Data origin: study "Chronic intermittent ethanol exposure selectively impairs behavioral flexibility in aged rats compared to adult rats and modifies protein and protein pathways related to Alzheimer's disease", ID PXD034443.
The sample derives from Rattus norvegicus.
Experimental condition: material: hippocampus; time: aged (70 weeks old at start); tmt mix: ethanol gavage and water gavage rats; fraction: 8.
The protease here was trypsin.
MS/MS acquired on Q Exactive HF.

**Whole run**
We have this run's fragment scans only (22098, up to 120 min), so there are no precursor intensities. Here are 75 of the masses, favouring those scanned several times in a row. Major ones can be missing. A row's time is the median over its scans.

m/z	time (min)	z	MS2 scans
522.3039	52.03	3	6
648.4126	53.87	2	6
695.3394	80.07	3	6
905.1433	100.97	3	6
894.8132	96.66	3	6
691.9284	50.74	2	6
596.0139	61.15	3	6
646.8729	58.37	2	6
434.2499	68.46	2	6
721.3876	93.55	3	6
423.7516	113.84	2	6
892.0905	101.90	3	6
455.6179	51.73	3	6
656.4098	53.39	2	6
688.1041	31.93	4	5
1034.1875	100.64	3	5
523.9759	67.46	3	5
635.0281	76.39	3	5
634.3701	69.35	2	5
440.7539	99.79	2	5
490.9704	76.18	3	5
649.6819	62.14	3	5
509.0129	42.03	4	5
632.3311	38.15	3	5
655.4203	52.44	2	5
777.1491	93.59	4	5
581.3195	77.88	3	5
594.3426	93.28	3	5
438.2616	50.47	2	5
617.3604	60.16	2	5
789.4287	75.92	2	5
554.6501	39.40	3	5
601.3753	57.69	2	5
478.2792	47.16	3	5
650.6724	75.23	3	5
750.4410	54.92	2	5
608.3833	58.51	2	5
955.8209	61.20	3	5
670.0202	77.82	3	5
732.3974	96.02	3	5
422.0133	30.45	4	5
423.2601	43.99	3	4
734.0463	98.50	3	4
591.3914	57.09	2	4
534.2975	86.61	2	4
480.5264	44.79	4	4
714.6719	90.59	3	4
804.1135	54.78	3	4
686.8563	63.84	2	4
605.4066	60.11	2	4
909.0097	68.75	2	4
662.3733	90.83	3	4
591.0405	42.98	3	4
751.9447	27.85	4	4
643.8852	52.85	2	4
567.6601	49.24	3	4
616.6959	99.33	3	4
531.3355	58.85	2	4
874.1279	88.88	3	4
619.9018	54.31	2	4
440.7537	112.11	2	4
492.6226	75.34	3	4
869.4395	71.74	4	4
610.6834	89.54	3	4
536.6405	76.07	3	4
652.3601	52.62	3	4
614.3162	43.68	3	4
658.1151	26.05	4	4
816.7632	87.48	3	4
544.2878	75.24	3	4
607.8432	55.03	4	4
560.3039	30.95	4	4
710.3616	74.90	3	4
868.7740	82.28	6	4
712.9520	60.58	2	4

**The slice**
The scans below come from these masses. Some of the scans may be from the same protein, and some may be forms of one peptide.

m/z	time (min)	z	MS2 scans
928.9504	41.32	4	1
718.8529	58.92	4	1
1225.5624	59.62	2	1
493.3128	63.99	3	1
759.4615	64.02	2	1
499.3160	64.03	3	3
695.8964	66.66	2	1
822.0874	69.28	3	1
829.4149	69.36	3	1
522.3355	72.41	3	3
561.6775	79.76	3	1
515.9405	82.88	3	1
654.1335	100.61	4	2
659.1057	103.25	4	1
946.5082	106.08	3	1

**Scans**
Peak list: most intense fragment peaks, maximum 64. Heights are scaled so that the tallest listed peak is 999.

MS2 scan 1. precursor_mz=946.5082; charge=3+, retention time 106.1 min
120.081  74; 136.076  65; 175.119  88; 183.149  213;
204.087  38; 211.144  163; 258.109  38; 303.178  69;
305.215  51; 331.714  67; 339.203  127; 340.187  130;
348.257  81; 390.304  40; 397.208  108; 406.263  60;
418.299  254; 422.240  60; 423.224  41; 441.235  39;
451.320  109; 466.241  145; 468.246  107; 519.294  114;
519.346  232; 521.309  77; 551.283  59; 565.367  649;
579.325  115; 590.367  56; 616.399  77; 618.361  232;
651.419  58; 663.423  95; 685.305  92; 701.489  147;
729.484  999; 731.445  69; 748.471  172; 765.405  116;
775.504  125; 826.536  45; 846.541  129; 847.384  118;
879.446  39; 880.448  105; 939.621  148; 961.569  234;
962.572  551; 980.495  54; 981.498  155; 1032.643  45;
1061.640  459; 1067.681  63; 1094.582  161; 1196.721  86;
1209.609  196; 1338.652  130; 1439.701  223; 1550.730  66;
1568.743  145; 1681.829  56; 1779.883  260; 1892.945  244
Candidate peptides: {"(tmtpro)-IFPIADVPLETEDLTNWLYQR": "high"}
Peak identities:
120.081	F immonium
136.076	Y immonium
175.119	y1
303.178	y2
305.215	intact tag
340.187	PLE internal
390.304	a1
397.208	PIAD internal
418.299	b1
441.235	PLET internal
466.241	y3
565.367	b2
579.325	y4
685.305	PLETED internal
765.405	y5
775.504	b4
846.541	b5
879.446	y6
961.569	b6
980.495	y7

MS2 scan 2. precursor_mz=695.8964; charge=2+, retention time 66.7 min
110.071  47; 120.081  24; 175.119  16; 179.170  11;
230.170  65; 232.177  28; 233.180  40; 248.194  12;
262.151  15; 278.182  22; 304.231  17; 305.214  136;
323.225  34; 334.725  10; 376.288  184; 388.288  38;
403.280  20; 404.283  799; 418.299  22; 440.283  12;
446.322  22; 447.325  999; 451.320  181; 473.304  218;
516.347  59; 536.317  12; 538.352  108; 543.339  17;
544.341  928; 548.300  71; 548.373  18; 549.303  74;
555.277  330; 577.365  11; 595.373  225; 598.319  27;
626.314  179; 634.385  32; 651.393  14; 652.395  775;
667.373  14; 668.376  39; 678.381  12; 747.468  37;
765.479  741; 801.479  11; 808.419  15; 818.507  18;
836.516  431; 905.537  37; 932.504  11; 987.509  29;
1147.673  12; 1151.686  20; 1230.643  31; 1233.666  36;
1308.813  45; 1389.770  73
Candidate peptides: {"(tmtpro)-VC(triox)ALGGSK(tmtpro)": "fairly high"}
Peak identities:
305.214	intact tag
376.288	a1
404.283	b1
451.320	y1
538.352	y2
555.277	b2
577.365	y3-18
595.373	y3
598.319	a3
626.314	b3
634.385	y4-18
652.395	y4
747.468	y5-18
765.479	y5
818.507	y6-18
836.516	y6
987.509	y7

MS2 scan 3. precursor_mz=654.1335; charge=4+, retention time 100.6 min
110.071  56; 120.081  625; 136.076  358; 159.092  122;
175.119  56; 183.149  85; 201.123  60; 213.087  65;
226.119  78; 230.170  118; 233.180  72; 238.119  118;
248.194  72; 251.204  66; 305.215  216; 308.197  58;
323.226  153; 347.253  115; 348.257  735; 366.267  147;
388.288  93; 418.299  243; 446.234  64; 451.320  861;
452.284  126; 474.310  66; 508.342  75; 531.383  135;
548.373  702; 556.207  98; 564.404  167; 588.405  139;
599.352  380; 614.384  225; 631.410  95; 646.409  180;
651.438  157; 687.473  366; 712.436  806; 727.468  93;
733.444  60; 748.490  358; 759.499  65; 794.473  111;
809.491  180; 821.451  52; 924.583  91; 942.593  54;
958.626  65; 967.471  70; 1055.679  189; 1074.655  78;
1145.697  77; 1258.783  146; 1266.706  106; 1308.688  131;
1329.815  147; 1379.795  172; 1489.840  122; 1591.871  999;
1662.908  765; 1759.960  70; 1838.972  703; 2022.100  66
Candidate peptides: none found

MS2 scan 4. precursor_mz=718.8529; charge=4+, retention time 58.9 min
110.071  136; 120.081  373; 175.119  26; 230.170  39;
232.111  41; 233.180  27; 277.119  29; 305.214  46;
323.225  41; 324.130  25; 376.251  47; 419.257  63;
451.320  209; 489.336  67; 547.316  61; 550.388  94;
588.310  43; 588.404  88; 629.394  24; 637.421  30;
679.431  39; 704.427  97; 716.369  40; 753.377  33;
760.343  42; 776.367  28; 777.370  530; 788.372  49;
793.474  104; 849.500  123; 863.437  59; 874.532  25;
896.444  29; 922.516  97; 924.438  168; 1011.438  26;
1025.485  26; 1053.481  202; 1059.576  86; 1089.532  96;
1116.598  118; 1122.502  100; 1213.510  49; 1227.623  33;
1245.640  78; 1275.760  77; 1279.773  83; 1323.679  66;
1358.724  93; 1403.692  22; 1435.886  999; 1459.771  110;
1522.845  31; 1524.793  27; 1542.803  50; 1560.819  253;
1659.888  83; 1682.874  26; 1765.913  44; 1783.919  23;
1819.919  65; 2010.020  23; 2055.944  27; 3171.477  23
Candidate peptides: {"(tmtpro)-NQDDFEC(cam)VTTLEGHENEVK(tmtpro)": "high"}
Peak identities:
110.071	H immonium
120.081	F immonium
277.119	FE internal
305.214	intact tag
324.130	EGH internal
419.257	b1
451.320	y1
547.316	b2
550.388	y2
679.431	y3
760.343	b4-17
777.370	b4
793.474	y4
896.444	a5
922.516	y5
924.438	b5
1025.485	a6
1053.481	b6
1059.576	y6
1116.598	y7
1213.510	b7
1227.623	y8-18
1245.640	y8
1358.724	y9
1459.771	y10
1542.803	y11-18
1560.819	y11
1659.888	y12
1819.919	y13

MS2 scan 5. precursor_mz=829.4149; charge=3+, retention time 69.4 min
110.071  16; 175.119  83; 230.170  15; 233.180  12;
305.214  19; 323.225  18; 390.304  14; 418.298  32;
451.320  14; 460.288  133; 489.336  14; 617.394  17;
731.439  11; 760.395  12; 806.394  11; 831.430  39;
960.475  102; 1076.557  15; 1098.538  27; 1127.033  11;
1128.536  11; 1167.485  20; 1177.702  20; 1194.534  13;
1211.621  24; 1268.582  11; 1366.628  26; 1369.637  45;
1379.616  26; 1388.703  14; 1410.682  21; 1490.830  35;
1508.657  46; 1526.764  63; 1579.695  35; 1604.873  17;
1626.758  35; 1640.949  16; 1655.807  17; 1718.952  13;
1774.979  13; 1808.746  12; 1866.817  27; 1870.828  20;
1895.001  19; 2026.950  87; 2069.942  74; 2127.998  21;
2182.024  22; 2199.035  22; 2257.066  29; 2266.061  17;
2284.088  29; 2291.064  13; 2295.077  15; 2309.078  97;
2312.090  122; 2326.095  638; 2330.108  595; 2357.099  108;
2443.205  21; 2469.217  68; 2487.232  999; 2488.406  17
Candidate peptides: {"(tmtpro)-IAQNESELISDEAQGDTALR and a sodium ion in place of a proton (+21.982 Da), position not fixed by the fragments": "fairly high"}
Peak identities:
175.119	y1
305.214	intact tag
390.304	a1
418.298	b1
460.288	y4
489.336	b2
617.394	b3
731.439	b4
760.395	y7
831.430	y8
960.475	y9
1098.538	b7
1211.621	b8
1388.703	y13
1526.764	b11
1626.758	y15
1655.807	b12
2026.950	b16
2127.998	b17
2182.024	b18-17
2199.035	b18
2295.077	b19-17

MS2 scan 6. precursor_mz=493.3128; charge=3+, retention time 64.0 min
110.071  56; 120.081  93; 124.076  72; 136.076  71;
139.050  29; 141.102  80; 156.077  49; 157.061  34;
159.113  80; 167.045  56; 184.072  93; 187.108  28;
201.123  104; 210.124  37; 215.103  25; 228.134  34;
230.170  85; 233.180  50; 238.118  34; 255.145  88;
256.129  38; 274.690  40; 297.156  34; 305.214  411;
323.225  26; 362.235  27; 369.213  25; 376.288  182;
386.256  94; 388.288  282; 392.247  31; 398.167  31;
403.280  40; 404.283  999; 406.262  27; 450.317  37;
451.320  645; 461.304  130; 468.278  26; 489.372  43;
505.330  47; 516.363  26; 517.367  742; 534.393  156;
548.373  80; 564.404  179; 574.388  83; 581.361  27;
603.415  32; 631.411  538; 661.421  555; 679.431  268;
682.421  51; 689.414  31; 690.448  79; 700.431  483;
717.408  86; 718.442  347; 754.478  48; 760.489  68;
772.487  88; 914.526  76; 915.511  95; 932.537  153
Candidate peptides: {"(tmtpro)-VINSVD(-h2o)IK(tmtpro)": "medium", "(tmtpro)-VINS(-h2o)VDIK(tmtpro)": "very low"}
Peak identities (best match):
159.113	SV-28 internal
187.108	SV internal
228.134	IN internal
305.214	intact tag
376.288	a1
398.167	NSVD(-h2o) internal
404.283	b1
451.320	y1
489.372	a2
517.367	b2
564.404	y2
603.415	a3
631.411	b3
661.421	y3
690.448	a4
700.431	b4-18
718.442	b4
760.489	y4
914.526	b6

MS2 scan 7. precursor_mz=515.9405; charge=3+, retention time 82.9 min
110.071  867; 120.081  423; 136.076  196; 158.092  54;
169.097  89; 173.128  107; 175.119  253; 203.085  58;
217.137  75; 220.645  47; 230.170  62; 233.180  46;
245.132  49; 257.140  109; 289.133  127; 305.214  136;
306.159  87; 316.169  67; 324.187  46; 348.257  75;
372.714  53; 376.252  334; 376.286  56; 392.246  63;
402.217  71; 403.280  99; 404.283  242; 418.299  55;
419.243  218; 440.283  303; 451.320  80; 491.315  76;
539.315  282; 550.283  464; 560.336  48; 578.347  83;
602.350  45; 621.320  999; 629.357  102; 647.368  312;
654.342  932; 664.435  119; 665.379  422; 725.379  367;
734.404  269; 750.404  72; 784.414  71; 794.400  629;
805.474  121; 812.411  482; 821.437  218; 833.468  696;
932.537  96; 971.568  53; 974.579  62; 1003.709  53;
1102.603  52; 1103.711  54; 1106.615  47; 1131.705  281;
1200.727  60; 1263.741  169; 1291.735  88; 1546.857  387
Candidate peptides: {"(tmtpro)-AYDASLAMLMR": "high"}
Peak identities:
136.076	Y immonium
158.092	y1-17
175.119	y1
203.085	AM internal
217.137	ML-28 internal
245.132	ML internal
289.133	y2-17
305.214	intact tag
306.159	y2
316.169	LAM internal
348.257	a1
376.252	b1
402.217	y3-17
419.243	y3
539.315	b2
550.283	y4
621.320	y5
654.342	b3
725.379	b4
734.404	y6
784.414	a5
794.400	b5-18
812.411	b5
821.437	y7

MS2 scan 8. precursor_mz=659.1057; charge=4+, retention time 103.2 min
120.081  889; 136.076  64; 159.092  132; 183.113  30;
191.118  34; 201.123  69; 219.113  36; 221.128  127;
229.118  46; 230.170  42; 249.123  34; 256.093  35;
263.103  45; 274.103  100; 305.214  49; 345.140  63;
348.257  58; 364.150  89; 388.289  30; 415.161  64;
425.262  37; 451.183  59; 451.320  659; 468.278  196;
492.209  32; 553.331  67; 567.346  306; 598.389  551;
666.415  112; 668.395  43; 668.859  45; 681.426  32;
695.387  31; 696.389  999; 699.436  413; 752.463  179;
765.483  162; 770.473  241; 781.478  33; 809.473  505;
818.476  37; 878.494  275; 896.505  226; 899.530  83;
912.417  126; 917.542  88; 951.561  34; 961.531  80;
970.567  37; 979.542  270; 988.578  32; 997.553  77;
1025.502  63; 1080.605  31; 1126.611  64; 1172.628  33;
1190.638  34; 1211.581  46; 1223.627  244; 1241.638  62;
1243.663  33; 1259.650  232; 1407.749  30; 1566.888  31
Candidate peptides: {"(tmtpro)-YVELSTFDIASDAFATFK(tmtpro)": "high"}
Peak identities:
120.081	F immonium
136.076	Y immonium
183.113	LS-18 internal
191.118	AF-28 internal
201.123	LS internal
219.113	AF internal
221.128	TF-28 internal
229.118	VE internal
249.123	TF internal
256.093	ASD-18 internal
263.103	FD internal
274.103	ASD internal
305.214	intact tag
345.140	ASDA internal
364.150	TFD internal
451.183	STFD internal
451.320	y1
468.278	b1
567.346	b2
598.389	y2
668.395	a3
681.426	y3-18
696.389	b3
699.436	y3
752.463	y4-18
770.473	y4
781.478	a4
809.473	b4
878.494	b5-18
896.505	b5
899.530	y5-18
917.542	y5
970.567	y6-18
979.542	b6-18
988.578	y6
997.553	b6
1126.611	b7-18
1172.628	y8-18
1190.638	y8
1241.638	b8-18
1243.663	y9-18
1259.650	b8

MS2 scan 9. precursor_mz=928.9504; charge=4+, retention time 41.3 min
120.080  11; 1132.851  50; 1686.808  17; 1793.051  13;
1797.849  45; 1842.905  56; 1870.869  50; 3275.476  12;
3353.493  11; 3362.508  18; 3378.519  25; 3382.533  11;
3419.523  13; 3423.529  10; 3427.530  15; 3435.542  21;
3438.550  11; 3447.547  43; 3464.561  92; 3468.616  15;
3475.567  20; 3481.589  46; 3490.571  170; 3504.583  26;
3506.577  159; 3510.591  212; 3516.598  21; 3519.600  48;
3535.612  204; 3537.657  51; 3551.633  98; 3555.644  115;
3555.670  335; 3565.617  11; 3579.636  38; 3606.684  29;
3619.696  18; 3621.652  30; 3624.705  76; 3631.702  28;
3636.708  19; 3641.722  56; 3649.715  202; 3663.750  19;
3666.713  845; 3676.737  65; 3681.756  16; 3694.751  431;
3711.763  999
Candidate peptides: none found

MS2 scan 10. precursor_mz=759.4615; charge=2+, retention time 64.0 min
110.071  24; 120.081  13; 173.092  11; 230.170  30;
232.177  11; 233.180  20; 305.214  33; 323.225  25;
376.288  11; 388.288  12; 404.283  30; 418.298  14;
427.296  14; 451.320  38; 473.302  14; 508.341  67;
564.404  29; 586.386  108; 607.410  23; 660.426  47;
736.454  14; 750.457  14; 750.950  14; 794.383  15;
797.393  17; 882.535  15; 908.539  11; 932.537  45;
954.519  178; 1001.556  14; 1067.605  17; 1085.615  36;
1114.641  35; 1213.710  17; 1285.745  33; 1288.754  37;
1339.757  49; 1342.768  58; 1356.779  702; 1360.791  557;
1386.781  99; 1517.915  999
Candidate peptides: {"(tmtpro)-VINSVDIK(tmtpro) + a sodium ion in place of a proton (+21.982 Da) (site open)": "low"}
Peak identities:
305.214	intact tag
376.288	a1
404.283	b1
451.320	y1
564.404	y2
750.457	precursor-18^2
750.950	precursor-17^2
954.519	b6
1001.556	y6
1067.605	b7
1114.641	y7
1517.915	precursor

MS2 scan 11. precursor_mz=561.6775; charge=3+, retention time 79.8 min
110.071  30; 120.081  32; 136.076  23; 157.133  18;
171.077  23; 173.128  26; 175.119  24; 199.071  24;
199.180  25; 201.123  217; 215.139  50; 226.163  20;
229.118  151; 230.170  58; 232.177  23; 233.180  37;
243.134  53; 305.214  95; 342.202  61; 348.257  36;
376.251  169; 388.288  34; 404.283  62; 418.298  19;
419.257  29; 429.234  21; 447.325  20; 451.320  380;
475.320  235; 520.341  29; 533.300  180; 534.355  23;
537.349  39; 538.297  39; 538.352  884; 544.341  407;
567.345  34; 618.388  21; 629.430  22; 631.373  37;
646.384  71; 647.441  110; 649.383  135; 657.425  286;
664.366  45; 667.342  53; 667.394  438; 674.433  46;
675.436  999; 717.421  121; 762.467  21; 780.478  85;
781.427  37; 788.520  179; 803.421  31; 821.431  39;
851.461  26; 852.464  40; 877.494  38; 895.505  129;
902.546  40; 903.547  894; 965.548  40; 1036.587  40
Candidate peptides: {"(tmtpro)-AVSLIDLESK(tmtpro)": "high"}
Peak identities:
173.128	SL-28 internal
201.123	SL internal
215.139	LE-28 internal
226.163	y1^2
229.118	ID internal
243.134	LE internal
305.214	intact tag
342.202	LID internal
348.257	a1
376.251	b1
429.234	SLID internal
447.325	a2
451.320	y1
475.320	b2
520.341	y2-18
534.355	a3
538.352	y2
544.341	b3-18
647.441	a4
649.383	y3-18
657.425	b4-18
667.394	y3
675.436	b4
762.467	y4-18
780.478	y4
788.520	b5
877.494	y5-18
895.505	y5
903.547	b6
Probable second peptide in the scan: (tmtpro)-NNIALALEVTYR/3 at m/z 560.99, with y1 175.119, b2 533.300, y4 538.297, b3 646.384, y5 667.342, b4 717.421, y7 851.461

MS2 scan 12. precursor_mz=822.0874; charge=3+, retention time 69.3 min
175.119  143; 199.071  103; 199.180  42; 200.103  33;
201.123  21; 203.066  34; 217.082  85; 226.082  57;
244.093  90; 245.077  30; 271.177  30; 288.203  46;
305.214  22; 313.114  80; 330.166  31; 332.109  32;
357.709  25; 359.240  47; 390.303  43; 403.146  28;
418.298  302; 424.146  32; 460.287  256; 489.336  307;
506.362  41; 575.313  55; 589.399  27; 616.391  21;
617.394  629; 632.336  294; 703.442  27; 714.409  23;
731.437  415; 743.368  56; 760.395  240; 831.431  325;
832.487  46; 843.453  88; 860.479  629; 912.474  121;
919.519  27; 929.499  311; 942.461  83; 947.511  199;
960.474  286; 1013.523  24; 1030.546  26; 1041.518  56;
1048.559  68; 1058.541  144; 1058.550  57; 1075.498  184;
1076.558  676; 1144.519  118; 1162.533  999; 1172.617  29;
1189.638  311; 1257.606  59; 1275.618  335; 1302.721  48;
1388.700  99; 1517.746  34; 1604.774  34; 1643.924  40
Compared with scan 5, this peptide measures about 21.98 Da lighter. The peaks in common include that scan's b3, b4, y1, y4, y7, y8, y9 and y13. Shifted by that mass: that scan's b7 to 1076.558, b8 to 1189.638, y15 to 1604.774.
Candidate peptides: {"(tmtpro)-IAQNESELISDEAQGDTALR": "high"}
Peak identities:
175.119	y1
199.071	ES-18 internal
200.103	AQ internal
201.123	IS internal
203.066	SD internal
217.082	ES internal
226.082	NE-18 internal
244.093	NE internal
245.077	DE internal
271.177	y2-17
288.203	y2
305.214	intact tag
330.166	SEL internal
332.109	SDE internal
359.240	y3
390.303	a1
403.146	SDEA internal
418.298	b1
460.287	y4
489.336	b2
575.313	y5
589.399	a3
617.394	b3
632.336	y6
703.442	a4
714.409	b4-17
731.437	b4
743.368	y7-17
760.395	y7
831.431	y8
832.487	a5
843.453	b5-17
860.479	b5
919.519	a6
929.499	b6-18
942.461	y9-18
947.511	b6
960.474	y9
1048.559	a7
1058.541	b7-18
1075.498	y10
1076.558	b7
1144.519	y11-18
1162.533	y11
1172.617	b8-17
1189.638	b8
1257.606	y12-18
1275.618	y12
1302.721	b9
1388.700	y13
1517.746	y14
1604.774	y15

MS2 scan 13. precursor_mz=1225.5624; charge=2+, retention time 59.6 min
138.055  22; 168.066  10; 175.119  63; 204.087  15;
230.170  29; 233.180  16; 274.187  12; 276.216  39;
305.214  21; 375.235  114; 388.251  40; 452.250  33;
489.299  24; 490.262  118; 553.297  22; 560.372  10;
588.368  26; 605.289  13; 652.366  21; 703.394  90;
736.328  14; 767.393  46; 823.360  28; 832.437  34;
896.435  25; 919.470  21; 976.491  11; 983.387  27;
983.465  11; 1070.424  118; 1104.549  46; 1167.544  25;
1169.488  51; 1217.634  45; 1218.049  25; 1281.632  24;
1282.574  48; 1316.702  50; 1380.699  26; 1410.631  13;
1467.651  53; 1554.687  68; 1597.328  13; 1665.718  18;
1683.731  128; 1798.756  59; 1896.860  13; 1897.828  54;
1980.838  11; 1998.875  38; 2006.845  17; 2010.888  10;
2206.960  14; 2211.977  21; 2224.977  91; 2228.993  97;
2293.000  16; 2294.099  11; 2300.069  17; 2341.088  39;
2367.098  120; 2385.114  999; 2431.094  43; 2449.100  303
Candidate peptides: {"(tmtpro)-M(ox)TVDESGQLVSC(cam)SMDDTVR": "high"}
Peak identities:
175.119	y1
274.187	y2
305.214	intact tag
375.235	y3
452.250	b1
489.299	b2-64
490.262	y4
553.297	b2
588.368	b3-64
605.289	y5
652.366	b3
703.394	b4-64
736.328	y6
767.393	b4
823.360	y7
832.437	b5-64
896.435	b5
919.470	b6-64
976.491	b7-64
983.387	y8
983.465	b6
1070.424	y9
1104.549	b8-64
1169.488	y10
1217.634	b9-64
1281.632	b9
1282.574	y11
1316.702	b10-64
1380.699	b10
1410.631	y12
1467.651	y13
1554.687	y14
1665.718	y15-18
1683.731	y15
1798.756	y16
1896.860	b15-64
1897.828	y17
1998.875	y18

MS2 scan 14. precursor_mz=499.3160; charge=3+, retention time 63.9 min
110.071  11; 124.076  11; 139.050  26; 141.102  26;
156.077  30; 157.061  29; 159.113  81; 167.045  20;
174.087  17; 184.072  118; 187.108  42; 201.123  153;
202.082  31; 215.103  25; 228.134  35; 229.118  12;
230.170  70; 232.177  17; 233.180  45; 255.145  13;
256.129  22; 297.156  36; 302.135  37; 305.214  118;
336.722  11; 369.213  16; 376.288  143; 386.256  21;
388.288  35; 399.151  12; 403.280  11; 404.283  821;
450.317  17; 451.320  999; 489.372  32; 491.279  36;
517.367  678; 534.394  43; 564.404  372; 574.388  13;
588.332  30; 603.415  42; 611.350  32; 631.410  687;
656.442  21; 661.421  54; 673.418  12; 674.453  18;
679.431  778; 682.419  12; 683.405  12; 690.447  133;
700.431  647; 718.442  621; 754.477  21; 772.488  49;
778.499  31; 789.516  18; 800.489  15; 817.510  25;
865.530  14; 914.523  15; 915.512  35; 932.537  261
Candidate peptides: {"(tmtpro)-VINSVDIK(tmtpro)": "high"}
Peak identities:
159.113	SV-28 internal
174.087	NS-28 internal
184.072	NS-18 internal
187.108	SV internal
201.123	DI-28 internal
202.082	NS internal
215.103	VD internal
228.134	IN internal
229.118	DI internal
302.135	SVD internal
305.214	intact tag
376.288	a1
404.283	b1
451.320	y1
489.372	a2
517.367	b2
564.404	y2
603.415	a3
631.410	b3
661.421	y3-18
679.431	y3
690.447	a4
700.431	b4-18
718.442	b4
778.499	y4
789.516	a5
800.489	b5-17
817.510	b5
865.530	y5
914.523	b6-18
915.512	b6-17
932.537	b6

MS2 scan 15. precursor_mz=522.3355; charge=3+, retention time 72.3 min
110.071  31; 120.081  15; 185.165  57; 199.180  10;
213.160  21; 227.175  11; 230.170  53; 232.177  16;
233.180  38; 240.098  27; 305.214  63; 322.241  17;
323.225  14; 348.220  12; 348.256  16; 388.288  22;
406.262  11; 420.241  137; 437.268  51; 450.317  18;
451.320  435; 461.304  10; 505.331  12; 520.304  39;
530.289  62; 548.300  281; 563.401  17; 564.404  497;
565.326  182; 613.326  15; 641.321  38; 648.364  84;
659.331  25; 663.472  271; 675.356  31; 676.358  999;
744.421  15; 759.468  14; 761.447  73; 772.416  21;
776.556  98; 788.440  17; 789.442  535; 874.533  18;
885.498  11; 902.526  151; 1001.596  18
Candidate peptides: {"(tmtpro)-DQQLLVLK(tmtpro)": "high"}
Peak identities:
185.165	LV-28 internal
199.180	LL-28 internal
213.160	LV internal
227.175	LL internal
305.214	intact tag
420.241	b1
451.320	y1
520.304	a2
530.289	b2-18
548.300	b2
564.404	y2
648.364	a3
659.331	b3-17
663.472	y3
676.358	b3
761.447	a4
772.416	b4-17
776.556	y4
789.442	b4
874.533	a5
885.498	b5-17
902.526	b5
1001.596	b6

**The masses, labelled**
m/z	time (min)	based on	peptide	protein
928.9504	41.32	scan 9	unlabelled	-
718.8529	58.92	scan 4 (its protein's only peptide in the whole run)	(tmtpro)-NQDDFEC(cam)VTTLEGHENEVK(tmtpro)	Ciao1 (rests on one peptide)
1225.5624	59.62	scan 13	(tmtpro)-M(ox)TVDESGQLVSC(cam)SMDDTVR	Wdr1
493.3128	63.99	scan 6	(tmtpro)-VINSVD(-h2o)IK(tmtpro) (site uncertain)	Wdr1
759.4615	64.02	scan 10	(tmtpro)-VINSVDIK(tmtpro) plus a sodium ion in place of a proton (+21.982 Da), site not determined (only a guess)	Wdr1, if the peptide is right
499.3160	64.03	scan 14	(tmtpro)-VINSVDIK(tmtpro)	Wdr1
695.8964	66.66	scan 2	(tmtpro)-VC(triox)ALGGSK(tmtpro)	Wdr1
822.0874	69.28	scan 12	(tmtpro)-IAQNESELISDEAQGDTALR	Myo6
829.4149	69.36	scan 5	(tmtpro)-IAQNESELISDEAQGDTALR with a sodium ion in place of a proton (+21.982 Da); the site is not settled	Myo6
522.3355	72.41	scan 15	(tmtpro)-DQQLLVLK(tmtpro)	Lpgat1
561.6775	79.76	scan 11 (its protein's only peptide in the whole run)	(tmtpro)-AVSLIDLESK(tmtpro)	Eps8 (rests on one peptide)
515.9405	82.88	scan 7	(tmtpro)-AYDASLAMLMR	Eif2b3
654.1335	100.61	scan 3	unlabelled	-
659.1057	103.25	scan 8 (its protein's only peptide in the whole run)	(tmtpro)-YVELSTFDIASDAFATFK(tmtpro)	Cab39l (rests on one peptide)
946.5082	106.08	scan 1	(tmtpro)-IFPIADVPLETEDLTNWLYQR	Lpgat1

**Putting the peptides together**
- Scans 1 and 15: 2 peptides of Lysophosphatidylglycerol acyltransferase 1 (Lpgat1, F1LTX8). These scans cover residues 194-201 and 366-386 of its 450 residues.
- Scans 2, 6, 13 and 14: 3 peptides of WD repeat-containing protein 1 (Wdr1, Q5RKI0). These scans cover residues 148-155, 224-231 and 371-389 of its 606 residues. Scan 10 may belong here too.